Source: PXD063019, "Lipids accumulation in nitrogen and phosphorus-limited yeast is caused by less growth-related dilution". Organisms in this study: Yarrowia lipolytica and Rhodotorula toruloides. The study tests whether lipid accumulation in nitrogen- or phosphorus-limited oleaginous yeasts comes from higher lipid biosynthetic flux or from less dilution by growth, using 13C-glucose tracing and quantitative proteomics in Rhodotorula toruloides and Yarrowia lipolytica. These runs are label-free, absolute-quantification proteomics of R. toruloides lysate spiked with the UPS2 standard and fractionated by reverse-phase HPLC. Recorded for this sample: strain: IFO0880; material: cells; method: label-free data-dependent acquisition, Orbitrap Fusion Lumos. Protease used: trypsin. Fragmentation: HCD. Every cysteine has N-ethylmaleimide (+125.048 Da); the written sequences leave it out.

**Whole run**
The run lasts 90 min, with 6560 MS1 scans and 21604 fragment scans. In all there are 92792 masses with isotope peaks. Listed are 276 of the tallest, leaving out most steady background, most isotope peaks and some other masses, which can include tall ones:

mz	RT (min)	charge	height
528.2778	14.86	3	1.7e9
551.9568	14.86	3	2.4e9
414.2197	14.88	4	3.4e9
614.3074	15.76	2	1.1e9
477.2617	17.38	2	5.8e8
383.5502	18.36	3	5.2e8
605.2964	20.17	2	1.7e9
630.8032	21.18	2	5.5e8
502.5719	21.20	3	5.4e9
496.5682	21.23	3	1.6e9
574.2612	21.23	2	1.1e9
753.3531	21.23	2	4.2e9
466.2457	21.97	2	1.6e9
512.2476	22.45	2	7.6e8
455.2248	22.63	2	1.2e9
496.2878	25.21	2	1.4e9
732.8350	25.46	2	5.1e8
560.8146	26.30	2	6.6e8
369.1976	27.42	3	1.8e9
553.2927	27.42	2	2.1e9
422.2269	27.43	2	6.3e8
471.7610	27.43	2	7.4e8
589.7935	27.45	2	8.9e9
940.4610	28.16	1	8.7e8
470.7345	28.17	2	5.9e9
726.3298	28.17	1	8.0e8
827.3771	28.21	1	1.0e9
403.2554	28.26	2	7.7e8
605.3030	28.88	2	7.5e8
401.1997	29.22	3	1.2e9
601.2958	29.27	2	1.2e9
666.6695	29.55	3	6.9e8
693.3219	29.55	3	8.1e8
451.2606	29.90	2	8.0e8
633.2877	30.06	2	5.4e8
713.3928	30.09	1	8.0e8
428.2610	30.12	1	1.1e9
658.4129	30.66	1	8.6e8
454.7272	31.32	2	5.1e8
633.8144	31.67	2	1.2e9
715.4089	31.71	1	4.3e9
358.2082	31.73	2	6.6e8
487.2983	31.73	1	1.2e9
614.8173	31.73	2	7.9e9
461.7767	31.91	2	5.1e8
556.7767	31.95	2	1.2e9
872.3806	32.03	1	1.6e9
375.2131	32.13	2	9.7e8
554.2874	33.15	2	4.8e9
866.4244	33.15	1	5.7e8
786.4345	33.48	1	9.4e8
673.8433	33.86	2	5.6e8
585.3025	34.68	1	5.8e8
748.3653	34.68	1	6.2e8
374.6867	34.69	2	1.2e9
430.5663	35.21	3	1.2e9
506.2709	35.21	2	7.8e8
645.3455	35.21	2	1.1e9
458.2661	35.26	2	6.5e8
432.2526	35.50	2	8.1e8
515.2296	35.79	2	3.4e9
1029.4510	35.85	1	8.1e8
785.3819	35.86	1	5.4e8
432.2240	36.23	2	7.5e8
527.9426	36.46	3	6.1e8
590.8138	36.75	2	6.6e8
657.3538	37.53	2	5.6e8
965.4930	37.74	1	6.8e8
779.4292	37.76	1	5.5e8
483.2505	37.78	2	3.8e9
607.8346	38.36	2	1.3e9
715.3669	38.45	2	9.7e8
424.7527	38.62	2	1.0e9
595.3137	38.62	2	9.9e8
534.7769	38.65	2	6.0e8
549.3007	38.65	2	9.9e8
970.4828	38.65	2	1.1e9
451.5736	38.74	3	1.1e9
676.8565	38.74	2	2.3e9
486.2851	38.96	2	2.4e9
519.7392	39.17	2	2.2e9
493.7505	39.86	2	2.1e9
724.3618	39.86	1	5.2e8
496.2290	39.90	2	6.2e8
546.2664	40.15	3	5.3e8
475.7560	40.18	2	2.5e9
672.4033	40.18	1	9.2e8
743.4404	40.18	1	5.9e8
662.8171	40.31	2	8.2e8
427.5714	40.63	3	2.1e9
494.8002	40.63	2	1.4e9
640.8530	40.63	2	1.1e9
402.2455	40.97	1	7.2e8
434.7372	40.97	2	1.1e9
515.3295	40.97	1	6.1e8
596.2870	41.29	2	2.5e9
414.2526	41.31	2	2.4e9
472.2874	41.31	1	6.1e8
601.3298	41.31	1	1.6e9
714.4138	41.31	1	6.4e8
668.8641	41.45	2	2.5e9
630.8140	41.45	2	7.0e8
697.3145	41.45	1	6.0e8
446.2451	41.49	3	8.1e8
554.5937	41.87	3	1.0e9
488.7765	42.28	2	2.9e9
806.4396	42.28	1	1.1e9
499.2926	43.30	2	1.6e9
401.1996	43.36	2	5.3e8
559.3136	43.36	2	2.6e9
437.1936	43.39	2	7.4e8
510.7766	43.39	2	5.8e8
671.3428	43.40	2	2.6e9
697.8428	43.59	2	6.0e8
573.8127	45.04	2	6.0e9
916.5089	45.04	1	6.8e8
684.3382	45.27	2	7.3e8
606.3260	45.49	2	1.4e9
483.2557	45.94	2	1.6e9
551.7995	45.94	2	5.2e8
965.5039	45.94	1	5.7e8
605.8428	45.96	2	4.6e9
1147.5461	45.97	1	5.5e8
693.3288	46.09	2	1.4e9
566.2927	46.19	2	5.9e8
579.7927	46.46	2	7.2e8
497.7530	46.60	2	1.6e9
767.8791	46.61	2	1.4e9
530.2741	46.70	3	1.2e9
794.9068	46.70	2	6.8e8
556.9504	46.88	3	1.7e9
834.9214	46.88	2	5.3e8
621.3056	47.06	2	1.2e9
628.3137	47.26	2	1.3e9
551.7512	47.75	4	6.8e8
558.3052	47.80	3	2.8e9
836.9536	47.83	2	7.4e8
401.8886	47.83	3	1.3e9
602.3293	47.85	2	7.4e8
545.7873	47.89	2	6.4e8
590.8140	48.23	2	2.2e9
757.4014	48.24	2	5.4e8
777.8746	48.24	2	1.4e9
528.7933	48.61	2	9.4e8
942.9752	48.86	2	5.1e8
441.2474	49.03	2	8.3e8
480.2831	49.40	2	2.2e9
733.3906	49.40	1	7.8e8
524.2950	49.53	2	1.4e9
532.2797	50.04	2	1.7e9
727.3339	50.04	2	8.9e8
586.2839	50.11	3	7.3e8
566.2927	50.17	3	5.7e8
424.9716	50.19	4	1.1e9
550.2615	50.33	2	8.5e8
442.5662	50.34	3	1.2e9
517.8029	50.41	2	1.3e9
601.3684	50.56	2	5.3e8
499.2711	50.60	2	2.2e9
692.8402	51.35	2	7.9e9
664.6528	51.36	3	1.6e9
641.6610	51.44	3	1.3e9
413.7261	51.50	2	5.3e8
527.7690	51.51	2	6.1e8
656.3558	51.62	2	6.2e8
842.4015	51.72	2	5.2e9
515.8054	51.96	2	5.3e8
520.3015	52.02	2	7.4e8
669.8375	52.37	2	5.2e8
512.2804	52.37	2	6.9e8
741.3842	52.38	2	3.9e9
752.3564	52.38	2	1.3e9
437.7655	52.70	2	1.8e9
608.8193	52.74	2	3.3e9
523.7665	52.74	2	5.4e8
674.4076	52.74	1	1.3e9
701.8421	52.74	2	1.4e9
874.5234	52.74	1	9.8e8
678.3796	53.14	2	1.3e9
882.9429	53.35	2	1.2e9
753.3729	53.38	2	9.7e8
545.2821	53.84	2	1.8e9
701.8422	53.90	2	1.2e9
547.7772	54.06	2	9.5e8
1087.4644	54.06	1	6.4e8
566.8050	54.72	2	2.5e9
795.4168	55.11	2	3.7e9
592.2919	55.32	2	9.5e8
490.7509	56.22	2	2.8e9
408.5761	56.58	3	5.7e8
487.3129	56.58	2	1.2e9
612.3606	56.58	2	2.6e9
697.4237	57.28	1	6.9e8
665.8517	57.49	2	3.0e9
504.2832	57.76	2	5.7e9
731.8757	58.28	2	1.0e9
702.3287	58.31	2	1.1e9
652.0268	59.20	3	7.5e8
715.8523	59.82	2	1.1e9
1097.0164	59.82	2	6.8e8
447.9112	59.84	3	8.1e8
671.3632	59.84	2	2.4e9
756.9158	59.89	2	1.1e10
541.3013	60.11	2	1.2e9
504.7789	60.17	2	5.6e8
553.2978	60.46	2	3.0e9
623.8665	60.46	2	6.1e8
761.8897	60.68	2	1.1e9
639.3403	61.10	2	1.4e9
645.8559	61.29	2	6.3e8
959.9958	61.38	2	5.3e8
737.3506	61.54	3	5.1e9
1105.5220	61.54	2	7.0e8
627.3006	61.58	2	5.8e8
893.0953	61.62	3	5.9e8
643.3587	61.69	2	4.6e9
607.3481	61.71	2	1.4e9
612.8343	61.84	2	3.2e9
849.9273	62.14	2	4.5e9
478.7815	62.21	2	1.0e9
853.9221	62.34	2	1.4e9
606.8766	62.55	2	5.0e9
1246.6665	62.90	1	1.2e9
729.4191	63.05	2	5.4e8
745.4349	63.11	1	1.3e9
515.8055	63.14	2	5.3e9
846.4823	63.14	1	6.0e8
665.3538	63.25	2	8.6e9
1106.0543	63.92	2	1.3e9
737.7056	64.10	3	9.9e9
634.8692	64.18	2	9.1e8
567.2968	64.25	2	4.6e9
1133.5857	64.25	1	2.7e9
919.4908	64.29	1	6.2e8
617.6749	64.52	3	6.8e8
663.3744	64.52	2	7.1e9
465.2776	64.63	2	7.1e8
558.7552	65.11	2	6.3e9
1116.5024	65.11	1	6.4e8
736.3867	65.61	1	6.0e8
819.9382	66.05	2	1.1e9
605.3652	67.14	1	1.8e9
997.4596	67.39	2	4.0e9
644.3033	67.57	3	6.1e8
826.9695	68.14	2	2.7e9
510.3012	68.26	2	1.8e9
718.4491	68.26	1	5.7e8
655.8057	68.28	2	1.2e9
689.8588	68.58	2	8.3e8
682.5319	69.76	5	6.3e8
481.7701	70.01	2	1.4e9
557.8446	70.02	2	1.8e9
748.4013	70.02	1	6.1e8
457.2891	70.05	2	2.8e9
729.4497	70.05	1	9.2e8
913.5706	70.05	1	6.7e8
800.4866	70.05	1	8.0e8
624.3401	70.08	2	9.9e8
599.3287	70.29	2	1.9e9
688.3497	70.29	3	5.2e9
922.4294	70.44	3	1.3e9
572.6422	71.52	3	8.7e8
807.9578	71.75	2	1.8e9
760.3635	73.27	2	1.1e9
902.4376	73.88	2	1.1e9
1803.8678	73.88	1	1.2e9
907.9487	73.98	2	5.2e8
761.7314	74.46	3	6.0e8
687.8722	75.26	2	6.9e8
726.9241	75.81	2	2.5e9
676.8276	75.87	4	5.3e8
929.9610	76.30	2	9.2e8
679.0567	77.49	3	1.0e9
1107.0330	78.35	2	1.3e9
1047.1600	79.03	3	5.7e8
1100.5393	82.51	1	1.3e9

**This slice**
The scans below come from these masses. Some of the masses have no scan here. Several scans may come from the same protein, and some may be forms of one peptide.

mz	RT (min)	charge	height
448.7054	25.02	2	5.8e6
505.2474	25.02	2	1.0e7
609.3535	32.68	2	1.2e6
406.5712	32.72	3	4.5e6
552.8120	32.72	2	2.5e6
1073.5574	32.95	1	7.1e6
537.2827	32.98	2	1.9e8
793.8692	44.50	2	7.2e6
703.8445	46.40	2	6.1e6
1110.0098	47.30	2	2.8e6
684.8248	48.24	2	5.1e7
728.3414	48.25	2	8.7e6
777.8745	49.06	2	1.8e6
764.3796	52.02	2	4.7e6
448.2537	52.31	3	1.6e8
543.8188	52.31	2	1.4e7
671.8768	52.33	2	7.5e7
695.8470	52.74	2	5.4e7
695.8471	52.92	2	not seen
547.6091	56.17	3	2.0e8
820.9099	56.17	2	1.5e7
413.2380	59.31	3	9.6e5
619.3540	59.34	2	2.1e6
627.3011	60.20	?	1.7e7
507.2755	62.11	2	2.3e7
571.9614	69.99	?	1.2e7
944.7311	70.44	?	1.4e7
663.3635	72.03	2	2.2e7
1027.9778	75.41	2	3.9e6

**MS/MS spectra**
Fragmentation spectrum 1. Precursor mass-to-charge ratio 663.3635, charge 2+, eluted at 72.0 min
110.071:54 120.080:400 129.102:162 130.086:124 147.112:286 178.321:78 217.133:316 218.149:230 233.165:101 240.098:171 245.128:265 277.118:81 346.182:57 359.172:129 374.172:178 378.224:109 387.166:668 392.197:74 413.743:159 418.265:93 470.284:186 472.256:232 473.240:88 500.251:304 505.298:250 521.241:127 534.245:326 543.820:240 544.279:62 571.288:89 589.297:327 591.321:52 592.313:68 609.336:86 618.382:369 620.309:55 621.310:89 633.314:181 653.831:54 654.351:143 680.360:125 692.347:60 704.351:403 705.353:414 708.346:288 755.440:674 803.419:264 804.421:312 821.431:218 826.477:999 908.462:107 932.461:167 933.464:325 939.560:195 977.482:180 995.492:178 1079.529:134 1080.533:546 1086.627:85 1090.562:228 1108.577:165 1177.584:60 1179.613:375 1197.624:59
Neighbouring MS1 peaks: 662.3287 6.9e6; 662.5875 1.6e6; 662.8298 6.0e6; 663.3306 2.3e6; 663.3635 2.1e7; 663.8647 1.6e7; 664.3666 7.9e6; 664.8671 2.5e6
Peak identities: 147.112 is y1, 218.149 is y2, 418.265 is y4, 505.298 is y5, 618.382 is y6, 755.440 is y7, 378.224 is y7^2, 826.477 is y8, 413.743 is y8^2, 939.560 is y9, 470.284 is y9^2, 1086.627 is y10, 543.820 is y10^2, 240.098 is b2, 387.166 is b3, 500.251 is b4, 571.288 is b5, 708.346 is b6, 821.431 is b7, 908.462 is b8, 995.492 is b9, 1108.577 is b10, 1179.613 is b11, 129.102 is y1-H2O, 130.086 is y1-NH3, 803.419 is b7-H2O, 977.482 is b9-H2O, 1090.562 is b10-H2O, 359.172 is a3, 472.256 is a4, 110.071 is immonium H, 120.080 is immonium F
Rank 1: (-17.03)-QQFIAHLSSLAK
Posterior probability: 99%
From: Proteophosphoglycan ppg4 (AAT19DRAFT_11672, A0A2S9ZW92)
Probable co-eluting peptide: FPFEVAVGMNGR, charge 2, m/z 662.33; its peaks: 245.128 is b2, 346.182 is y3, 392.197 is b3, 521.241 is b4, 534.245 is y5, 620.309 is b5, 633.314 is y6, 704.351 is y7, 932.461 is y9, 1079.529 is y10

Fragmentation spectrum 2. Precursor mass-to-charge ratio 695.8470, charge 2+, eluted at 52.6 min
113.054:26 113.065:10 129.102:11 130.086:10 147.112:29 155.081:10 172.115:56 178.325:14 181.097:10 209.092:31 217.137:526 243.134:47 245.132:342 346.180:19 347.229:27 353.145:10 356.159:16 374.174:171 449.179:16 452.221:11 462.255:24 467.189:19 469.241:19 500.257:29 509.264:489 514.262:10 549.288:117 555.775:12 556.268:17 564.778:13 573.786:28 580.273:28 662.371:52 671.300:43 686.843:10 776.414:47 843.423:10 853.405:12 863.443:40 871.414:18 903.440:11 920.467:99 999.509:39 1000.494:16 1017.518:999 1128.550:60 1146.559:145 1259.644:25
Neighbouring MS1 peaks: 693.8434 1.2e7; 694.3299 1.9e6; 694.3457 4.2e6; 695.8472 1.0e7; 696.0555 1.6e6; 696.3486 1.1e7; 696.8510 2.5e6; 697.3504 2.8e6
Peak identities: 147.112 is y1, 347.229 is y3, 462.255 is y4, 549.288 is y5, 662.371 is y6, 776.414 is y7, 863.443 is y8, 920.467 is y9, 1017.518 is y10, 509.264 is y10^2, 1146.559 is y11, 573.786 is y11^2, 1259.644 is y12, 245.132 is b2, 374.174 is b3, 129.102 is y1-H2O, 130.086 is y1-NH3, 903.440 is y9-NH3, 452.221 is y9-NH3^2, 999.509 is y10-H2O, 1000.494 is y10-NH3, 500.257 is y10-H2O^2, 1128.550 is y11-H2O, 564.778 is y11-H2O^2, 356.159 is b3-H2O, 217.137 is a2, 346.180 is a3, 686.843 is precursor-H2O^2, 155.081 is internal PG, 243.134 is internal LE, 469.241 is internal PGSNI, 556.268 is internal PGSNIS
Rank 1: MLEPGSNISDSLK
Posterior probability: 99%
From: EKC/KEOPS complex subunit CGI121 (AAT19DRAFT_14045, A0A2T0AAH5)

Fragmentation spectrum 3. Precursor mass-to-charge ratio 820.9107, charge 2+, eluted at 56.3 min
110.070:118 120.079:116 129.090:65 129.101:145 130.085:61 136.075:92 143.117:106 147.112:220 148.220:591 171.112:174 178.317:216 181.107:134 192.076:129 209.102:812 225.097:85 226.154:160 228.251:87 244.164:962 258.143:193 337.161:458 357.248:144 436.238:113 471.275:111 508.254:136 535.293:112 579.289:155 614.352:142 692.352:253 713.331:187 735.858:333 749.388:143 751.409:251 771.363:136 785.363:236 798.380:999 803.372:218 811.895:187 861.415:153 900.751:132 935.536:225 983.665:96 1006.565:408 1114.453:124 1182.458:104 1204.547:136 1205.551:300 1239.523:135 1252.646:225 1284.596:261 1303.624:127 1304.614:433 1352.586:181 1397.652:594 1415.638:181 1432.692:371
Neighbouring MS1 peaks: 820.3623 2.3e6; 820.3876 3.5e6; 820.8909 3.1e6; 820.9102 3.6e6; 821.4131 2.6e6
Peak identities: 147.112 is y1, 244.164 is y2, 357.248 is y3, 614.352 is y5, 751.409 is y6, 935.536 is y8, 1006.565 is y9, 171.112 is b2, 258.143 is b3, 129.101 is y1-H2O, 130.085 is y1-NH3, 226.154 is y2-H2O, 143.117 is a2, 337.161 is internal AHQ, 110.070 is immonium H
Rank 1: VASM(+15.99)CAIAHQELPK with an M+2 precursor
Posterior probability: 90%
From: Complex III subunit 7 (AAT19DRAFT_15681, A0A2T0A7X4)

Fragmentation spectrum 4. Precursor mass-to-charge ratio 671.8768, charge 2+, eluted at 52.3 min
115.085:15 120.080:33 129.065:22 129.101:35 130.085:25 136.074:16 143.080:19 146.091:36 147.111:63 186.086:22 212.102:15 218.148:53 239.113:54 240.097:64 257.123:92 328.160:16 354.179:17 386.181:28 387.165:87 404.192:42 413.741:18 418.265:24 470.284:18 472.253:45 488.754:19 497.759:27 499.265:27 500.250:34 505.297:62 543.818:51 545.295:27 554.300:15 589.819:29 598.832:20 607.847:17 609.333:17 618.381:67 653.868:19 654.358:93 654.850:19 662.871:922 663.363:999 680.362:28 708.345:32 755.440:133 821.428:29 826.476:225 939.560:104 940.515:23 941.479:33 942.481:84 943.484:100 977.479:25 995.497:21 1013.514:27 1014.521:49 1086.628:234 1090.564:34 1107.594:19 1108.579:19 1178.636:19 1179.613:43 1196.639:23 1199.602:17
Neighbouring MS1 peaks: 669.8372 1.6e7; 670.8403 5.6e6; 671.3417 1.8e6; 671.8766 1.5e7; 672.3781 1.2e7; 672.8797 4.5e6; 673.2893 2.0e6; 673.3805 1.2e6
Relative to scan 1, the neutral mass is about 17.03 Da heavier. Recurring here: scan 1's y6, y7, y8, y8^2, y9, y9^2, y10 and y10^2. Moved by the same mass: scan 1's b2 to 257.123, b3 to 404.192, b11 to 1196.639.
Peak identities: 147.111 is y1, 218.148 is y2, 418.265 is y4, 505.297 is y5, 618.381 is y6, 755.440 is y7, 826.476 is y8, 413.741 is y8^2, 939.560 is y9, 470.284 is y9^2, 1086.628 is y10, 543.818 is y10^2, 607.847 is y11^2, 257.123 is b2, 404.192 is b3, 1196.639 is b11, 129.101 is y1-H2O, 130.085 is y1-NH3, 239.113 is b2-H2O, 240.097 is b2-NH3, 386.181 is b3-H2O, 387.165 is b3-NH3, 499.265 is b4-H2O, 500.250 is b4-NH3, 708.345 is b6-NH3, 821.428 is b7-NH3, 995.497 is b9-NH3, 497.759 is b9-H2O^2, 1107.594 is b10-H2O, 1108.579 is b10-NH3, 554.300 is b10-H2O^2, 1178.636 is b11-H2O, 1179.613 is b11-NH3, 589.819 is b11-H2O^2, 662.871 is precursor-H2O^2, 663.363 is precursor-NH3^2, 120.080 is immonium F
Rank 1: QQFIAHLSSLAK
Posterior probability: 99%
From: Proteophosphoglycan ppg4 (AAT19DRAFT_11672, A0A2S9ZW92)

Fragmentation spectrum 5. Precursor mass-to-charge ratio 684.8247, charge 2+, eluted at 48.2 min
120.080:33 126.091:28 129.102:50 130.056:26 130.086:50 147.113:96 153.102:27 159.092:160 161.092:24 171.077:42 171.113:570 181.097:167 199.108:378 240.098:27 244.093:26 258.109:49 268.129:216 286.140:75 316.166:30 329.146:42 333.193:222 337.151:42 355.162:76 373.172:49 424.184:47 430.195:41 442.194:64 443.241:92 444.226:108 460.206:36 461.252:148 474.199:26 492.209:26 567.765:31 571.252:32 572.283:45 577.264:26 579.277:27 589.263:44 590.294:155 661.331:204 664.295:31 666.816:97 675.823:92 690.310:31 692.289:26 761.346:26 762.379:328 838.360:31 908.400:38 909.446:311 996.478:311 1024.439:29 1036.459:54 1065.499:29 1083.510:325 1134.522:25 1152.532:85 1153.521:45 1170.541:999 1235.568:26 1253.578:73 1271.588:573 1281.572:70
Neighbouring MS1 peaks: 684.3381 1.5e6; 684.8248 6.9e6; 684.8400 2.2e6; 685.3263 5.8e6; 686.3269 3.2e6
Peak identities: 147.113 is y1, 333.193 is y2, 461.252 is y3, 590.294 is y4, 661.331 is y5, 762.379 is y6, 909.446 is y7, 996.478 is y8, 1083.510 is y9, 1170.541 is y10, 1271.588 is y11, 199.108 is b2, 286.140 is b3, 373.172 is b4, 460.206 is b5, 908.400 is b9, 1036.459 is b10, 129.102 is y1-H2O, 130.086 is y1-NH3, 316.166 is y2-NH3, 443.241 is y3-H2O, 444.226 is y3-NH3, 572.283 is y4-H2O, 1065.499 is y9-H2O, 1152.532 is y10-H2O, 1153.521 is y10-NH3, 577.264 is y10-NH3^2, 1253.578 is y11-H2O, 181.097 is b2-H2O, 268.129 is b3-H2O, 355.162 is b4-H2O, 442.194 is b5-H2O, 589.263 is b6-H2O, 690.310 is b7-H2O, 761.346 is b8-H2O, 171.113 is a2, 675.823 is precursor-H2O^2, 240.098 is internal EQ-H2O, 258.109 is internal EQ, 329.146 is internal AEQ, 430.195 is internal TAEQ, 120.080 is immonium F, 159.092 is immonium W
Rank 1: PTSSSFTAEQWK
Posterior probability: 99%
From: Proteophosphoglycan ppg4 (AAT19DRAFT_11672, A0A2S9ZW92)

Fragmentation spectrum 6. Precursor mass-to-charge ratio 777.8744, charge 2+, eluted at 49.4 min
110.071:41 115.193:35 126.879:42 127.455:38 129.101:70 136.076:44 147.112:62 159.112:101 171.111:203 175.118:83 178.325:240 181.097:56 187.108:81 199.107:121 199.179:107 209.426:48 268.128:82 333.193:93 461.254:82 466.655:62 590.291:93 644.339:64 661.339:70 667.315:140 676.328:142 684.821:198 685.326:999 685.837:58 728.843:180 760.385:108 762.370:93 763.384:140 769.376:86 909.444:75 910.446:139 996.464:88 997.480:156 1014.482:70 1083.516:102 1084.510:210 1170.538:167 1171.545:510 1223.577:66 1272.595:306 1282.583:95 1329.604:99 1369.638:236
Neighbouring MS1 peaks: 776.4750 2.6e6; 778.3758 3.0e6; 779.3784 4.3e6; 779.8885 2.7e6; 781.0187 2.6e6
Relative to scan 5, the neutral mass is about 186.10 Da heavier. The peaks in common include that scan's y3, y4, y5, y6, y7, y8, y9 and y10.
Peak identities: 147.112 is y1, 333.193 is y2, 461.254 is y3, 590.291 is y4, 661.339 is y5, 762.370 is y6, 909.444 is y7, 996.464 is y8, 1083.516 is y9, 1170.538 is y10, 684.821 is y12^2, 187.108 is b2, 129.101 is y1-H2O, 159.112 is a2, 769.376 is precursor-NH3^2
Rank 1: VSPTSSSFTAEQWK
Posterior probability: 99%
From: Proteophosphoglycan ppg4 (AAT19DRAFT_11672, A0A2S9ZW92)

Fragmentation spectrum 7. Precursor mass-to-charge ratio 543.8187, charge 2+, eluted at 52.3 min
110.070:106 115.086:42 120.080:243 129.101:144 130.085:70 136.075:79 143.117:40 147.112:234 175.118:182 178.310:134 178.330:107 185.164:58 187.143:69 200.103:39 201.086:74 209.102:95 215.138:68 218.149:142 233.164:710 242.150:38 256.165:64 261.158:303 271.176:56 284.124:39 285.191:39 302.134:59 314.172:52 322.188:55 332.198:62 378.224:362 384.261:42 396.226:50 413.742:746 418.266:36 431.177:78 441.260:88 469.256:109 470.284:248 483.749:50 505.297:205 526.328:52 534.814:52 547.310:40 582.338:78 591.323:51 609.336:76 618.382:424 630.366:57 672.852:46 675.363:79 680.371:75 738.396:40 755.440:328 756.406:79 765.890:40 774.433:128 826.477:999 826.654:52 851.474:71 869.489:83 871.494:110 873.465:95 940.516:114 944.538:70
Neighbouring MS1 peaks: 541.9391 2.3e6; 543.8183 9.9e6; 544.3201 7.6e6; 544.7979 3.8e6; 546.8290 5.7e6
Relative to scan 4, the neutral mass is about 256.12 Da lighter. The two peak together, so the shorter may have broken off the longer in the ion source. Shared peaks include that scan's y2, y4, y5, y6, y7, y8, y8^2 and y9^2. Shifted by that mass: that scan's b11 to 940.516 (b9 here).
Peak identities: 147.112 is y1, 218.149 is y2, 418.266 is y4, 505.297 is y5, 618.382 is y6, 755.440 is y7, 378.224 is y7^2, 826.477 is y8, 413.742 is y8^2, 470.284 is y9^2, 261.158 is b2, 332.198 is b3, 469.256 is b4, 582.338 is b5, 756.406 is b7, 869.489 is b8, 940.516 is b9, 129.101 is y1-H2O, 130.085 is y1-NH3, 738.396 is b7-H2O, 851.474 is b8-H2O, 233.164 is a2, 441.260 is a4, 534.814 is precursor-H2O^2, 209.102 is internal AH, 322.188 is internal IAH, 110.070 is immonium H, 120.080 is immonium F
Rank 1: FIAHLSSLAK
Posterior probability: 99%
From: Proteophosphoglycan ppg4 (AAT19DRAFT_11672, A0A2S9ZW92)

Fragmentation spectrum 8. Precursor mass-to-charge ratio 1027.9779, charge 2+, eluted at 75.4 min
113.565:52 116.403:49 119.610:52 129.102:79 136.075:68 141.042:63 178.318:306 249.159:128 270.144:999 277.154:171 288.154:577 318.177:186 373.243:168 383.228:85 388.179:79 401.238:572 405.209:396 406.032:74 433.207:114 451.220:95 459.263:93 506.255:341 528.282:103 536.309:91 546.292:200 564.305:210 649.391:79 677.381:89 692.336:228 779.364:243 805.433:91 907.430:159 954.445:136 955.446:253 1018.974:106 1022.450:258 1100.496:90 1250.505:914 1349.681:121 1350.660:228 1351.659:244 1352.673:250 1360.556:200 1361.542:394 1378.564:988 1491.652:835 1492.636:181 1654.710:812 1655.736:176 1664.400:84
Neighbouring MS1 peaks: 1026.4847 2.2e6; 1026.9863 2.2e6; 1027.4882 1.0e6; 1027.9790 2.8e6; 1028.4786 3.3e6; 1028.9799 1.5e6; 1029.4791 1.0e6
Peak identities: 318.177 is y3, 405.209 is y4, 506.255 is y5, 692.336 is y6, 779.364 is y7, 907.430 is y8, 1022.450 is y9, 1250.505 is y10, 1378.564 is y11, 1491.652 is y12, 1654.710 is y13, 288.154 is b3, 401.238 is b4, 564.305 is b5, 677.381 is b6, 805.433 is b7, 129.102 is y1-H2O, 388.179 is y4-NH3, 1360.556 is y11-H2O, 1361.542 is y11-NH3, 270.144 is b3-H2O, 383.228 is b4-H2O, 546.292 is b5-H2O, 373.243 is a4, 536.309 is a5, 649.391 is a6, 1018.974 is precursor-H2O^2, 249.159 is internal IY-CO, 277.154 is internal IY, 136.075 is immonium Y
Rank 1: SSLIYLQCDQSWTSGNK
Posterior probability: 99%
From: RHTO0S03e02982g1_1 (RHTO0S_03e02982g, A0A061AKI0)

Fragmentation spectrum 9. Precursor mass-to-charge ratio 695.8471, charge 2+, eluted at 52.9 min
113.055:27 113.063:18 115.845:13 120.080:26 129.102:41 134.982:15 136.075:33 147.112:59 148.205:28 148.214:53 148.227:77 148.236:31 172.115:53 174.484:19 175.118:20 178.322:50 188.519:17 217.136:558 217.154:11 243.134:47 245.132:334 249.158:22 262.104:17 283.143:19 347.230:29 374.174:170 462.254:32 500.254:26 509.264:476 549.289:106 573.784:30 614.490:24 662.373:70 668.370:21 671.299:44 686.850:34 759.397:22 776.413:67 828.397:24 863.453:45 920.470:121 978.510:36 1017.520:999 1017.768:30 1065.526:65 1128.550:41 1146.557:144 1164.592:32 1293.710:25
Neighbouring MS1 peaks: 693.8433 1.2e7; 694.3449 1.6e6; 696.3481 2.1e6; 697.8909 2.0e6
Same precursor as scan 2 and at about the same time. Recurring here: scan 2's y6, y7, y8, y9, y10, y10^2, y11 and y11^2.
Peak identities: 147.112 is y1, 347.230 is y3, 462.254 is y4, 549.289 is y5, 662.373 is y6, 776.413 is y7, 863.453 is y8, 920.470 is y9, 1017.520 is y10, 509.264 is y10^2, 1146.557 is y11, 573.784 is y11^2, 245.132 is b2, 374.174 is b3, 129.102 is y1-H2O, 759.397 is y7-NH3, 500.254 is y10-H2O^2, 1128.550 is y11-H2O, 217.136 is a2, 686.850 is precursor-H2O^2, 243.134 is internal LE
Rank 1: MLEPGSNISDSLK
Posterior probability: 99%
From: EKC/KEOPS complex subunit CGI121 (AAT19DRAFT_14045, A0A2T0AAH5)

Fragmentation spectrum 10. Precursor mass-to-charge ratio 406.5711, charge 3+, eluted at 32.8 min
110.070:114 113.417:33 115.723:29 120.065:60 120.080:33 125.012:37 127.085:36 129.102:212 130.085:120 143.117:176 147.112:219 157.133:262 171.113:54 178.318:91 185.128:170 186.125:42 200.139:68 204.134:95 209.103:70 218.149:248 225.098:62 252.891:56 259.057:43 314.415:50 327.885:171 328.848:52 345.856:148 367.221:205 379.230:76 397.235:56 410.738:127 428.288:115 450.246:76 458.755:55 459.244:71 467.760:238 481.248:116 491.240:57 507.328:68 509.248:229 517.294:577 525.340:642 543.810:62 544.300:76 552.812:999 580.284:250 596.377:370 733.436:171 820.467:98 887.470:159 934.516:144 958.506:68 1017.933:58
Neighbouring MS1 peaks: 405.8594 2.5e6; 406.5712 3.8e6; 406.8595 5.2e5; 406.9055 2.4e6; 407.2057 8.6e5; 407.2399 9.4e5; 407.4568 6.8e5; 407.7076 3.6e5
Peak identities: 147.112 is y1, 218.149 is y2, 428.288 is y4, 525.340 is y5, 596.377 is y6, 733.436 is y7, 367.221 is y7^2, 820.467 is y8, 410.738 is y8^2, 934.516 is y9, 467.760 is y9^2, 517.294 is y10^2, 552.812 is y11^2, 185.128 is b2, 887.470 is b9, 129.102 is y1-H2O, 130.085 is y1-NH3, 200.139 is y2-H2O, 458.755 is y9-H2O^2, 459.244 is y9-NH3^2, 543.810 is y11-H2O^2, 544.300 is y11-NH3^2, 157.133 is a2, 143.117 is internal AV-CO, 171.113 is internal AV, 209.103 is internal HA, 225.098 is internal SH, 110.070 is immonium H
Rank 1: IAVNSHAPPLAK
Posterior probability: 99%
From: BY PROTMAP: gi|472584707|gb|EMS22293.1| Zn(2)-C7 fungal-type transcription factor [Rhodosporidium toruloides NP11] (FGENESH: predicted gene_5.451, A0A0K3CEU7)

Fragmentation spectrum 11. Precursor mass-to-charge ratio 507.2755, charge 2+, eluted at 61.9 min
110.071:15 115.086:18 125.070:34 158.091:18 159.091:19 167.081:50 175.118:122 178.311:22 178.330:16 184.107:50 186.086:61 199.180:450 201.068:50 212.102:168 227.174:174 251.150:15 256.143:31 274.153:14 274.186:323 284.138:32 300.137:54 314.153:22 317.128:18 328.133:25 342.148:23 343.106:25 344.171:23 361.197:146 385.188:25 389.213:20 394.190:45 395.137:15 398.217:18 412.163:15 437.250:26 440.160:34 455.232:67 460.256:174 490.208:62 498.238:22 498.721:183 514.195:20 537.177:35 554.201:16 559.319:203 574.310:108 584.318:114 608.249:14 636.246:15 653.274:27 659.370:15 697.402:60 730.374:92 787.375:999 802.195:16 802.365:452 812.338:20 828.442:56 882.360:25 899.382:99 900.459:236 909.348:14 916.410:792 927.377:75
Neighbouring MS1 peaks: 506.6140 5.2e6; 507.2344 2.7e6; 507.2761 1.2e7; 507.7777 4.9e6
Peak identities: 175.118 is y1, 274.186 is y2, 389.213 is y3, 460.256 is y4, 559.319 is y5, 787.375 is y6, 394.190 is y6^2, 900.459 is y7, 227.174 is b2, 455.232 is b3, 158.091 is y1-NH3, 385.188 is y6-H2O^2, 199.180 is a2, 300.137 is internal CV-CO, 314.153 is internal LC-CO, 328.133 is internal CV, 342.148 is internal LC, 514.195 is internal CVAD
Rank 1: ILCVADVR
Posterior probability: 99%
From: BY PROTMAP: gi|647403498|emb|CDR49612.1| RHTO0S28e01662g1_1 [Rhodosporidium toruloides] (FGENESH: predicted gene_5.199, A0A0K3CD26)

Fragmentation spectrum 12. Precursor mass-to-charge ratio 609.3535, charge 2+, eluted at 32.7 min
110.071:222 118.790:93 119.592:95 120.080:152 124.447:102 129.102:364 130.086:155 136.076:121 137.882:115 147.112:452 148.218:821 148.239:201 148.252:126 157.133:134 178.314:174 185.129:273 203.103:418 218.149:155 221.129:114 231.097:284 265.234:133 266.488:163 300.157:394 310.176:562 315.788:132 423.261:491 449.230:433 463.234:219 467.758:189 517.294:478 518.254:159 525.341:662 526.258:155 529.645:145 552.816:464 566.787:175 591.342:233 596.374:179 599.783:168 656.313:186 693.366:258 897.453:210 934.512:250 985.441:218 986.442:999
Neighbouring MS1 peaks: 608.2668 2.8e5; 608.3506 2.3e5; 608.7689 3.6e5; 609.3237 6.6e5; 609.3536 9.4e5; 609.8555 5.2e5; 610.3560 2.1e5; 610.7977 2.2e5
The same neutral mass as scan 10, in a different charge state and at about the same time. Shared peaks include scan 10's y1, y2, y5, y6, y9, y9^2, y10^2 and y11^2.
Peak identities: 147.112 is y1, 218.149 is y2, 525.341 is y5, 596.374 is y6, 934.512 is y9, 467.758 is y9^2, 517.294 is y10^2, 552.816 is y11^2, 185.129 is b2, 693.366 is b7, 129.102 is y1-H2O, 130.086 is y1-NH3, 157.133 is a2, 110.071 is immonium H
Rank 1: IAVNSHAPPLAK
Posterior probability: 99%
From: BY PROTMAP: gi|472584707|gb|EMS22293.1| Zn(2)-C7 fungal-type transcription factor [Rhodosporidium toruloides NP11] (FGENESH: predicted gene_5.451, A0A0K3CEU7)

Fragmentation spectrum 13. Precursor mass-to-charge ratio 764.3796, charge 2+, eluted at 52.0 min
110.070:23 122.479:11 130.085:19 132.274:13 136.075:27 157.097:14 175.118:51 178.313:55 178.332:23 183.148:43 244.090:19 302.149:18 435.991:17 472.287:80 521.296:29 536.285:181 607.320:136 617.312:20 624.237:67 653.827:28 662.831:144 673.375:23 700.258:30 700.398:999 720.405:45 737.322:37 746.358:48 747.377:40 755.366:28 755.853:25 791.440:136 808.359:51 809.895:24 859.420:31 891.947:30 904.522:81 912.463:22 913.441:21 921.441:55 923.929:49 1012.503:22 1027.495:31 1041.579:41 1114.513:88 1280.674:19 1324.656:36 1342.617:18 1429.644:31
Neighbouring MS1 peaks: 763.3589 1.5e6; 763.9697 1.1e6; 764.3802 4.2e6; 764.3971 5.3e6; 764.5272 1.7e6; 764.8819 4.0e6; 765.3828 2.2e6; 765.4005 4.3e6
Peak identities: 175.118 is y1, 607.320 is y5, 720.405 is y6, 791.440 is y7, 904.522 is y8, 1041.579 is y9, 521.296 is y9^2, 244.090 is b3, 624.237 is b6, 737.322 is b7, 808.359 is b8, 921.441 is b9, 1324.656 is y12-NH3, 662.831 is y12-NH3^2, 110.070 is immonium H, 136.075 is immonium Y
Rank 1: (+42.01)-SGGNEHLALPAYTR
Posterior probability: 98%
From: Proteophosphoglycan ppg4 (AAT19DRAFT_14989, A0A2T0A9N4)

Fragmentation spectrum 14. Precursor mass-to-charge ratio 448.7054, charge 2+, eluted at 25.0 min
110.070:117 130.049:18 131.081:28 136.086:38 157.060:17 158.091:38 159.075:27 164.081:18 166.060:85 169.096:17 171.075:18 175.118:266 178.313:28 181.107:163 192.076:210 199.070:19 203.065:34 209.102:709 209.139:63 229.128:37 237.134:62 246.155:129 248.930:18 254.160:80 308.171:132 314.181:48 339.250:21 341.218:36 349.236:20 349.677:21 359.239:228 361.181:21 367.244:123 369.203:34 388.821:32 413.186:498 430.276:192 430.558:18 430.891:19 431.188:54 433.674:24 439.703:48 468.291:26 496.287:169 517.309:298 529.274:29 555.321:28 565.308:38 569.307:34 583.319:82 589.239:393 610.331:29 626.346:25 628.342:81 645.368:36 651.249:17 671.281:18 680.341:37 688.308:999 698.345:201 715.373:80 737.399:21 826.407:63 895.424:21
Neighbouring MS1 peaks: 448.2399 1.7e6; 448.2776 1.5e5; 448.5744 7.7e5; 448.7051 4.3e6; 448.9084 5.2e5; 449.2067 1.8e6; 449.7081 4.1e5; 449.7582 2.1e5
Peak identities: 175.118 is y1, 361.181 is y3, 589.239 is y4, 688.308 is y5, 413.186 is y6^2, 209.102 is b2, 308.171 is b3, 158.091 is y1-NH3, 671.281 is y5-NH3, 181.107 is a2, 439.703 is precursor-H2O^2, 209.139 is internal HV-CO, 237.134 is internal HV, 110.070 is immonium H
Rank 1: AHVCADR
Posterior probability: 80%
Not ruled out: AHVCDAR [20%]
The peaks leave doubt about the order of one residue pair.
From: Proteophosphoglycan ppg4 (AAT19DRAFT_11672, A0A2S9ZW92), if the peptide is right

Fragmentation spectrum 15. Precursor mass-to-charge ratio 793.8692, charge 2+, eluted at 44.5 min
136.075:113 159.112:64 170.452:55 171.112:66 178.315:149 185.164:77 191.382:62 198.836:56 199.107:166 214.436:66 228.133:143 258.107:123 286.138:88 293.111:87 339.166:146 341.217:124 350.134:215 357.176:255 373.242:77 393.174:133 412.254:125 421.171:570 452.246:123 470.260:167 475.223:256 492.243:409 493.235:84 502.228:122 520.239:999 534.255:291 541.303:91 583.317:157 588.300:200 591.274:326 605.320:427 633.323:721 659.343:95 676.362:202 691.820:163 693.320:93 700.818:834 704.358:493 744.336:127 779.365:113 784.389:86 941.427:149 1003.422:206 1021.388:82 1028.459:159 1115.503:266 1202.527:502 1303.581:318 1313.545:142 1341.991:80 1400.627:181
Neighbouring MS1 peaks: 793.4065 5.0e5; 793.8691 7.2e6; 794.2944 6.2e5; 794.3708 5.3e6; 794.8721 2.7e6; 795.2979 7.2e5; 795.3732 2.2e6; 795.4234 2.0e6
Relative to scan 6, the neutral mass is about 31.99 Da heavier. Moved by the same mass: scan 6's y3 to 493.235, y5 to 693.320, y7 to 941.427, y8 to 1028.459, y9 to 1115.503.
Peak identities: 493.235 is y3, 693.320 is y5, 941.427 is y7, 1028.459 is y8, 1115.503 is y9, 1202.527 is y10, 1303.581 is y11, 1400.627 is y12, 700.818 is y12^2, 744.336 is y13^2, 691.820 is y12-H2O^2, 159.112 is a2, 286.138 is internal SPT
Rank 1: VSPTSSSFTAEQW(+31.99)K
Posterior probability: 85%
From: Proteophosphoglycan ppg4 (AAT19DRAFT_11672, A0A2S9ZW92)

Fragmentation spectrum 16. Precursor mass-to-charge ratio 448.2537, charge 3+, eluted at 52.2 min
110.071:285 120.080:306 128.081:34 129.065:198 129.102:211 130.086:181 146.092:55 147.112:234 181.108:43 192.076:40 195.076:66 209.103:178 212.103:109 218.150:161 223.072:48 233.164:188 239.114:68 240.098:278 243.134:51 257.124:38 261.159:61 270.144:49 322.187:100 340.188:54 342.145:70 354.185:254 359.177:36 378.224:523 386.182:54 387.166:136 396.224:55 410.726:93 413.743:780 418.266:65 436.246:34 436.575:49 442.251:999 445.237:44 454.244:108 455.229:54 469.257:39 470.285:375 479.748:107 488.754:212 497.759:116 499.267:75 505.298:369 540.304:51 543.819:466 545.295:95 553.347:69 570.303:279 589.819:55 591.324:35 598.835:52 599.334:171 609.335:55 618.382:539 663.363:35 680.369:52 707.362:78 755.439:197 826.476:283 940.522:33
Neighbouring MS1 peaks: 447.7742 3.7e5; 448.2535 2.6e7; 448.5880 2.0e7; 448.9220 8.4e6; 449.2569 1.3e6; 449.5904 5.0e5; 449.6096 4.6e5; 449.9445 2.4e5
The same neutral mass as scan 4, in a different charge state and at about the same time. Shared peaks include scan 4's y4, y5, y6, y7, y8, y8^2, y9^2 and y10^2.
Peak identities: 147.112 is y1, 218.150 is y2, 418.266 is y4, 505.298 is y5, 618.382 is y6, 755.439 is y7, 378.224 is y7^2, 826.476 is y8, 413.743 is y8^2, 470.285 is y9^2, 543.819 is y10^2, 257.124 is b2, 129.102 is y1-H2O, 130.086 is y1-NH3, 599.334 is y11-NH3^2, 239.114 is b2-H2O, 240.098 is b2-NH3, 386.182 is b3-H2O, 387.166 is b3-NH3, 499.267 is b4-H2O, 570.303 is b5-H2O, 707.362 is b6-H2O, 354.185 is b6-H2O^2, 410.726 is b7-H2O^2, 454.244 is b8-H2O^2, 497.759 is b9-H2O^2, 589.819 is b11-H2O^2, 442.251 is precursor-H2O^3, 181.108 is internal AH-CO, 209.103 is internal AH, 233.164 is internal FI-CO, 261.159 is internal FI, 322.187 is internal IAH, 469.257 is internal FIAH, 110.071 is immonium H, 120.080 is immonium F
Rank 1: QQFIAHLSSLAK
Posterior probability: 99%
From: Proteophosphoglycan ppg4 (AAT19DRAFT_11672, A0A2S9ZW92)

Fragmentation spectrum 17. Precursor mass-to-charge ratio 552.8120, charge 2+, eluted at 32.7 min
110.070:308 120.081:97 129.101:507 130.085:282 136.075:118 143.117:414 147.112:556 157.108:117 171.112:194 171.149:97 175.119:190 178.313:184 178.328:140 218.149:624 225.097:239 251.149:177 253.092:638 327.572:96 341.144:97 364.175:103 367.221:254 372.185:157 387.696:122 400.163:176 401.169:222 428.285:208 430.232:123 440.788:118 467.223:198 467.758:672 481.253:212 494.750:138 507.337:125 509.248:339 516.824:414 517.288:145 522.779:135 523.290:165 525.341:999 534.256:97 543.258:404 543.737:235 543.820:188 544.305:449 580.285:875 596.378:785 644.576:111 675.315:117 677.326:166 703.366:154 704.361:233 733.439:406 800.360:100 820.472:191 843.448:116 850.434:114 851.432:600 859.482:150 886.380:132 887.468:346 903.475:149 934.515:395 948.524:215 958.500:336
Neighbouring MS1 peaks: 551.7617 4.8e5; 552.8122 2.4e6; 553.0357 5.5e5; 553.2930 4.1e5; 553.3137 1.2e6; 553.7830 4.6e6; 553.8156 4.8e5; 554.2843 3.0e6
Against scan 10, the neutral mass is about 113.08 Da lighter. The two peak together, so the shorter may have broken off the longer in the ion source. Recurring here: that scan's y5, y6, y7, y7^2, y8, y9, y9^2 and y10^2.
Peak identities: 147.112 is y1, 218.149 is y2, 428.285 is y4, 525.341 is y5, 596.378 is y6, 733.439 is y7, 367.221 is y7^2, 820.472 is y8, 934.515 is y9, 467.758 is y9^2, 517.288 is y10^2, 171.112 is b2, 372.185 is b4, 509.248 is b5, 580.285 is b6, 677.326 is b7, 387.696 is b8^2, 887.468 is b9, 958.500 is b10, 129.101 is y1-H2O, 130.085 is y1-NH3, 143.117 is a2, 481.253 is a5, 544.305 is precursor-NH3^2, 225.097 is internal SH, 110.070 is immonium H
Rank 1: AVNSHAPPLAK
Posterior probability: 99%
From: BY PROTMAP: gi|472584707|gb|EMS22293.1| Zn(2)-C7 fungal-type transcription factor [Rhodosporidium toruloides NP11] (FGENESH: predicted gene_5.451, A0A0K3CEU7)

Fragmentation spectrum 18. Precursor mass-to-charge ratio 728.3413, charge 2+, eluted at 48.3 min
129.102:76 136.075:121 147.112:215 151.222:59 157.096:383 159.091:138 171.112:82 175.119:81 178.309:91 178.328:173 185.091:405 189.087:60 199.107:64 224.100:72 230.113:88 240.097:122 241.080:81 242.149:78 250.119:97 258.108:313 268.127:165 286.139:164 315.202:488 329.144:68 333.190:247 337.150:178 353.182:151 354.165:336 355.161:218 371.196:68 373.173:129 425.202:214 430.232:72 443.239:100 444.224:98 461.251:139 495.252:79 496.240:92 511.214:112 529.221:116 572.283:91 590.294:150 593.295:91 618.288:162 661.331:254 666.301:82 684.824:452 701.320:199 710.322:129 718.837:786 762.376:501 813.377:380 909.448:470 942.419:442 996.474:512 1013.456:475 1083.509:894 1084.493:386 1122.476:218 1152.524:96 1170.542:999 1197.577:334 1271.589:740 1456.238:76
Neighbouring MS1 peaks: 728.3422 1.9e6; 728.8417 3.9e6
Against scan 5, this peptide measures about 87.03 Da heavier. The two peak together, so the shorter may have broken off the longer in the ion source. Recurring here: scan 5's y4, y5, y6, y7, y8, y9, y10 and y11. Moved by the same mass: scan 5's b2 to 286.139 (b3 here), b3 to 373.173 (b4 here).
Peak identities: 147.112 is y1, 333.190 is y2, 461.251 is y3, 590.294 is y4, 661.331 is y5, 762.376 is y6, 909.448 is y7, 996.474 is y8, 1083.509 is y9, 1170.542 is y10, 1271.589 is y11, 684.824 is y12^2, 185.091 is b2, 286.139 is b3, 373.173 is b4, 129.102 is y1-H2O, 443.239 is y3-H2O, 444.224 is y3-NH3, 572.283 is y4-H2O, 1152.524 is y10-H2O, 268.127 is b3-H2O, 355.161 is b4-H2O, 529.221 is b6-H2O, 157.096 is a2, 171.112 is internal PT-CO, 189.087 is internal TS, 199.107 is internal PT, 230.113 is internal EQ-CO, 240.097 is internal EQ-H2O, 258.108 is internal EQ, 329.144 is internal AEQ, 159.091 is immonium W
Rank 1: SPTSSSFTAEQWK
Posterior probability: 99%
From: Proteophosphoglycan ppg4 (AAT19DRAFT_11672, A0A2S9ZW92)

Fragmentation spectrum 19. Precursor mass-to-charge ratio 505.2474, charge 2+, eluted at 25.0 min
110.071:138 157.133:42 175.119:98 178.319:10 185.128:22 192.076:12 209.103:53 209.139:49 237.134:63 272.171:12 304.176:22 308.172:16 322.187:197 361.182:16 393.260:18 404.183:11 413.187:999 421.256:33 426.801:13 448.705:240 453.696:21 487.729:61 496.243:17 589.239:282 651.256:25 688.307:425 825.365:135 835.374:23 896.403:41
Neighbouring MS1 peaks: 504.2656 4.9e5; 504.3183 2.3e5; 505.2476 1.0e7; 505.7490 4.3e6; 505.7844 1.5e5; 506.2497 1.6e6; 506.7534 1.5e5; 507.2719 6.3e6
Peak identities: 175.119 is y1, 361.182 is y3, 589.239 is y4, 688.307 is y5, 825.365 is y6, 413.187 is y6^2, 896.403 is y7, 448.705 is y7^2, 185.128 is b2, 322.187 is b3, 421.256 is b4, 835.374 is b7, 404.183 is y6-H2O^2, 304.176 is b3-H2O, 157.133 is a2, 393.260 is a4, 496.243 is precursor-H2O^2, 209.103 is internal AH, 209.139 is internal HV-CO, 237.134 is internal HV, 308.172 is internal AHV, 110.071 is immonium H
Rank 1: LAHVCADR
Posterior probability: 99%
From: Proteophosphoglycan ppg4 (AAT19DRAFT_11672, A0A2S9ZW92)

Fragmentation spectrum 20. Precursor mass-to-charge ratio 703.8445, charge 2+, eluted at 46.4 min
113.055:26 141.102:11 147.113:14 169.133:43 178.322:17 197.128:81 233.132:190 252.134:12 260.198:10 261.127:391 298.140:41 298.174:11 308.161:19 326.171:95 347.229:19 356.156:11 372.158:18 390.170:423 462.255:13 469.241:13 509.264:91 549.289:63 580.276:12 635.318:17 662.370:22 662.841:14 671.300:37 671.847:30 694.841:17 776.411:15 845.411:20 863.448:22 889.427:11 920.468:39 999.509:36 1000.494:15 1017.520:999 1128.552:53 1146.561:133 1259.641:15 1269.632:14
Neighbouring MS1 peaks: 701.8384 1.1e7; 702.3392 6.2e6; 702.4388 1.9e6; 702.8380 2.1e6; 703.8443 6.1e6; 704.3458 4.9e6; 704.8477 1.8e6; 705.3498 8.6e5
Relative to scan 9, the neutral mass is about 15.99 Da heavier. The peaks in common include that scan's y5, y6, y7, y8, y9, y10, y10^2 and y11. Moved by the same mass: scan 9's b2 to 261.127, b3 to 390.170.
Peak identities: 147.113 is y1, 260.198 is y2, 347.229 is y3, 462.255 is y4, 549.289 is y5, 662.370 is y6, 776.411 is y7, 863.448 is y8, 920.468 is y9, 1017.520 is y10, 509.264 is y10^2, 1146.561 is y11, 1259.641 is y12, 261.127 is b2, 390.170 is b3, 999.509 is y10-H2O, 1000.494 is y10-NH3, 1128.552 is y11-H2O, 197.128 is b2-CH4SO, 326.171 is b3-CH4SO, 372.158 is b3-H2O, 233.132 is a2, 671.847 is precursor-CH4SO^2, 694.841 is precursor-H2O^2, 356.156 is internal PGSN, 469.241 is internal PGSNI
Rank 1: M(+15.99)LEPGSNISDSLK
Posterior probability: 99%
From: EKC/KEOPS complex subunit CGI121 (AAT19DRAFT_14045, A0A2T0AAH5)

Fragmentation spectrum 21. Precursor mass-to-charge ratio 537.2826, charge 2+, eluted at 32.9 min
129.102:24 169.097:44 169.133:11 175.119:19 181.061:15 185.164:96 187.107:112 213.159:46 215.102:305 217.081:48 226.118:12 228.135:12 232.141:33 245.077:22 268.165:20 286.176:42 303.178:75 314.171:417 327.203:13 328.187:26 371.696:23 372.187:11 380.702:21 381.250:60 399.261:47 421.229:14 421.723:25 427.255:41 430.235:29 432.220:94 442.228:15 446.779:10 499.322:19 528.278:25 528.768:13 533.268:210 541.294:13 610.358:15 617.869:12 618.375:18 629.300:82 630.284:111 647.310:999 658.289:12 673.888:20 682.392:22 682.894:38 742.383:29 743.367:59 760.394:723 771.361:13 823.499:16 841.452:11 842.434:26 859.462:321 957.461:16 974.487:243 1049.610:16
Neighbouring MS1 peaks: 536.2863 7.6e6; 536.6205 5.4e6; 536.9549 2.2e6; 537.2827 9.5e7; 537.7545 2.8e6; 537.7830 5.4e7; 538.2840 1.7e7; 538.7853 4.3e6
Peak identities: 175.119 is y1, 232.141 is y2, 303.178 is y3, 432.220 is y4, 533.268 is y5, 647.310 is y6, 760.394 is y7, 380.702 is y7^2, 859.462 is y8, 430.235 is y8^2, 974.487 is y9, 215.102 is b2, 314.171 is b3, 427.255 is b4, 541.294 is b5, 629.300 is y6-H2O, 630.284 is y6-NH3, 742.383 is y7-H2O, 743.367 is y7-NH3, 371.696 is y7-H2O^2, 372.187 is y7-NH3^2, 841.452 is y8-H2O, 421.229 is y8-H2O^2, 421.723 is y8-NH3^2, 957.461 is y9-NH3, 187.107 is a2, 286.176 is a3, 399.261 is a4, 528.278 is precursor-H2O^2, 528.768 is precursor-NH3^2, 185.164 is internal VI-CO, 213.159 is internal VI, 228.135 is internal IN, 327.203 is internal VIN, 328.187 is internal DVI, 442.228 is internal DVIN
Rank 1: VDVINTEAGR
Posterior probability: 99%
From: BY PROTMAP: gi|647403498|emb|CDR49612.1| RHTO0S28e01662g1_1 [Rhodosporidium toruloides] (FGENESH: predicted gene_5.199, A0A0K3CD26)

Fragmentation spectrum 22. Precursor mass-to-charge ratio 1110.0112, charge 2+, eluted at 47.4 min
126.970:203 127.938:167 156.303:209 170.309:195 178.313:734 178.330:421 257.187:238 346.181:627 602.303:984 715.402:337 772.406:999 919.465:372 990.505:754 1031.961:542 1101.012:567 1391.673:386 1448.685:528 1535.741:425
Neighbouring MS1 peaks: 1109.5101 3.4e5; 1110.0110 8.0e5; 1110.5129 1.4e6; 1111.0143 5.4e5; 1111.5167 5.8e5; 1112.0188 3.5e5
Peak identities: 346.181 is y4, 602.303 is y8, 772.406 is y10, 919.465 is y11, 990.505 is y12, 1391.673 is y17, 1448.685 is y18, 1535.741 is y19, 1031.961 is y27^2, 1101.012 is precursor-H2O^2
Rank 1: VGGGGGGGGQSGGGTADAFGLGGAAGGGR
Posterior probability: 90%
From: Methylated-DNA-[protein]-cysteine S-methyltransferase DNA binding domain-containing protein (FGENESH: predicted gene_12.177, A0A0K3CSJ0)

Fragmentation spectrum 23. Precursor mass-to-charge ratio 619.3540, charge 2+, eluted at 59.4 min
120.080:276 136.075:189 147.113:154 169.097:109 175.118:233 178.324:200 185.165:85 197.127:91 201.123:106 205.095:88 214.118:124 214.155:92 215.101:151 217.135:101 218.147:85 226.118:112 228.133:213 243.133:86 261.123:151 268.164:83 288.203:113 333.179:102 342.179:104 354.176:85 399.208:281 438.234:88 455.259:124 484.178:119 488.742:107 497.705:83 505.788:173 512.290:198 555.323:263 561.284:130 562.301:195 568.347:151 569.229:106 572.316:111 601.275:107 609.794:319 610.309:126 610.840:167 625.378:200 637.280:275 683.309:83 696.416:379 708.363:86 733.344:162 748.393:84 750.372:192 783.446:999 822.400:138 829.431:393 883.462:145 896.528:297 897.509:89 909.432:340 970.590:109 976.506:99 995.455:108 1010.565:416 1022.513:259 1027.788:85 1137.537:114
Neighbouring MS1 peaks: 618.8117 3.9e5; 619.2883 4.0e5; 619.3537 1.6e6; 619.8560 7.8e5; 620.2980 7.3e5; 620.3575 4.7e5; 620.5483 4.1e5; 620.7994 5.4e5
Peak identities: 175.118 is y1, 399.208 is y3, 512.290 is y4, 625.378 is y5, 696.416 is y6, 783.446 is y7, 896.528 is y8, 1010.565 is y9, 505.788 is y9^2, 555.323 is y10^2, 228.133 is b3, 342.179 is b4, 455.259 is b5, 438.234 is b5-NH3, 610.840 is precursor-NH3^2
Rank 1: GAVNLSALISHR
Posterior probability: 99%
From: Xylitol dehydrogenase (FGENESH: predicted gene_9.156, A0A0K3CGW1)

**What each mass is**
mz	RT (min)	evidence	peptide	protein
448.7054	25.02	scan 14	AHVCADR (uncertain)	Proteophosphoglycan ppg4 (A0A2S9ZW92), if the peptide is right
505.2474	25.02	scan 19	LAHVCADR	Proteophosphoglycan ppg4 (A0A2S9ZW92)
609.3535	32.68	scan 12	IAVNSHAPPLAK	BY PROTMAP: gi|472584707|gb|EMS22293.1| Zn(2)-C7 fungal-type transcription factor [Rhodosporidium toruloides NP11] (A0A0K3CEU7)
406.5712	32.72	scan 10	IAVNSHAPPLAK	BY PROTMAP: gi|472584707|gb|EMS22293.1| Zn(2)-C7 fungal-type transcription factor [Rhodosporidium toruloides NP11] (A0A0K3CEU7)
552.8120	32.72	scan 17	AVNSHAPPLAK	BY PROTMAP: gi|472584707|gb|EMS22293.1| Zn(2)-C7 fungal-type transcription factor [Rhodosporidium toruloides NP11] (A0A0K3CEU7)
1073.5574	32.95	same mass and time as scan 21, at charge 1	VDVINTEAGR	BY PROTMAP: gi|647403498|emb|CDR49612.1| RHTO0S28e01662g1_1 [Rhodosporidium toruloides] (A0A0K3CD26)
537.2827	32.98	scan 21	VDVINTEAGR	BY PROTMAP: gi|647403498|emb|CDR49612.1| RHTO0S28e01662g1_1 [Rhodosporidium toruloides] (A0A0K3CD26)
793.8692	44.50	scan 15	VSPTSSSFTAEQW(+31.99)K	Proteophosphoglycan ppg4 (A0A2S9ZW92)
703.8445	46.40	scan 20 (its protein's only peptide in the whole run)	M(+15.99)LEPGSNISDSLK	EKC/KEOPS complex subunit CGI121 (A0A2T0AAH5) (rests on one peptide)
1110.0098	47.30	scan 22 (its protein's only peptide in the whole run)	VGGGGGGGGQSGGGTADAFGLGGAAGGGR	Methylated-DNA-[protein]-cysteine S-methyltransferase DNA binding domain-containing protein (A0A0K3CSJ0) (rests on one peptide)
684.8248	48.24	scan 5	PTSSSFTAEQWK	Proteophosphoglycan ppg4 (A0A2S9ZW92)
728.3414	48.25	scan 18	SPTSSSFTAEQWK	Proteophosphoglycan ppg4 (A0A2S9ZW92)
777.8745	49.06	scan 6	VSPTSSSFTAEQWK	Proteophosphoglycan ppg4 (A0A2S9ZW92)
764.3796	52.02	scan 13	(+42.01)-SGGNEHLALPAYTR	Proteophosphoglycan ppg4 (A0A2T0A9N4)
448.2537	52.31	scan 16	QQFIAHLSSLAK	Proteophosphoglycan ppg4 (A0A2S9ZW92)
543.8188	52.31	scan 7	FIAHLSSLAK	Proteophosphoglycan ppg4 (A0A2S9ZW92)
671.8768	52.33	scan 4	QQFIAHLSSLAK	Proteophosphoglycan ppg4 (A0A2S9ZW92)
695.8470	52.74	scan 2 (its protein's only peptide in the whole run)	MLEPGSNISDSLK	EKC/KEOPS complex subunit CGI121 (A0A2T0AAH5) (rests on one peptide)
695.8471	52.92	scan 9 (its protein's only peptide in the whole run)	MLEPGSNISDSLK	EKC/KEOPS complex subunit CGI121 (A0A2T0AAH5) (rests on one peptide)
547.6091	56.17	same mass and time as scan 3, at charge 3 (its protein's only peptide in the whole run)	VASM(+15.99)CAIAHQELPK with an M+2 precursor	Complex III subunit 7 (A0A2T0A7X4) (rests on one peptide)
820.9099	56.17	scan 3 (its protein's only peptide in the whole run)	VASM(+15.99)CAIAHQELPK with an M+2 precursor	Complex III subunit 7 (A0A2T0A7X4) (rests on one peptide)
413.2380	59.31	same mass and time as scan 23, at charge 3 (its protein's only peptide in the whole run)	GAVNLSALISHR	Xylitol dehydrogenase (A0A0K3CGW1) (rests on one peptide)
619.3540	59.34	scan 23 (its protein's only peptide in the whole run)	GAVNLSALISHR	Xylitol dehydrogenase (A0A0K3CGW1) (rests on one peptide)
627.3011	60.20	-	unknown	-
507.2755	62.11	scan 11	ILCVADVR	BY PROTMAP: gi|647403498|emb|CDR49612.1| RHTO0S28e01662g1_1 [Rhodosporidium toruloides] (A0A0K3CD26)
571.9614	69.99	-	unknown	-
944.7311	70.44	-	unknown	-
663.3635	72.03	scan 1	(-17.03)-QQFIAHLSSLAK	Proteophosphoglycan ppg4 (A0A2S9ZW92)
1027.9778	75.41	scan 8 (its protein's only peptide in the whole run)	SSLIYLQCDQSWTSGNK	RHTO0S03e02982g1_1 (A0A061AKI0) (rests on one peptide)

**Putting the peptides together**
- Scans 1, 4, 5, 6, 7, 15, 16, 18 and 19: 6 peptides of Proteophosphoglycan ppg4 (AAT19DRAFT_11672, A0A2S9ZW92). These scans cover residues 48-59, 348-355 and 412-425 of its 465 residues. Scan 14 may belong here too.
- Scans 10, 12 and 17: 2 peptides of BY PROTMAP: gi|472584707|gb|EMS22293.1| Zn(2)-C7 fungal-type transcription factor [Rhodosporidium toruloides NP11] (FGENESH: predicted gene_5.451, A0A0K3CEU7). These scans cover residues 32-43 of its 732 residues.
- Scans 11 and 21: 2 peptides of BY PROTMAP: gi|647403498|emb|CDR49612.1| RHTO0S28e01662g1_1 [Rhodosporidium toruloides] (FGENESH: predicted gene_5.199, A0A0K3CD26). These scans cover residues 31-48 of its 757 residues.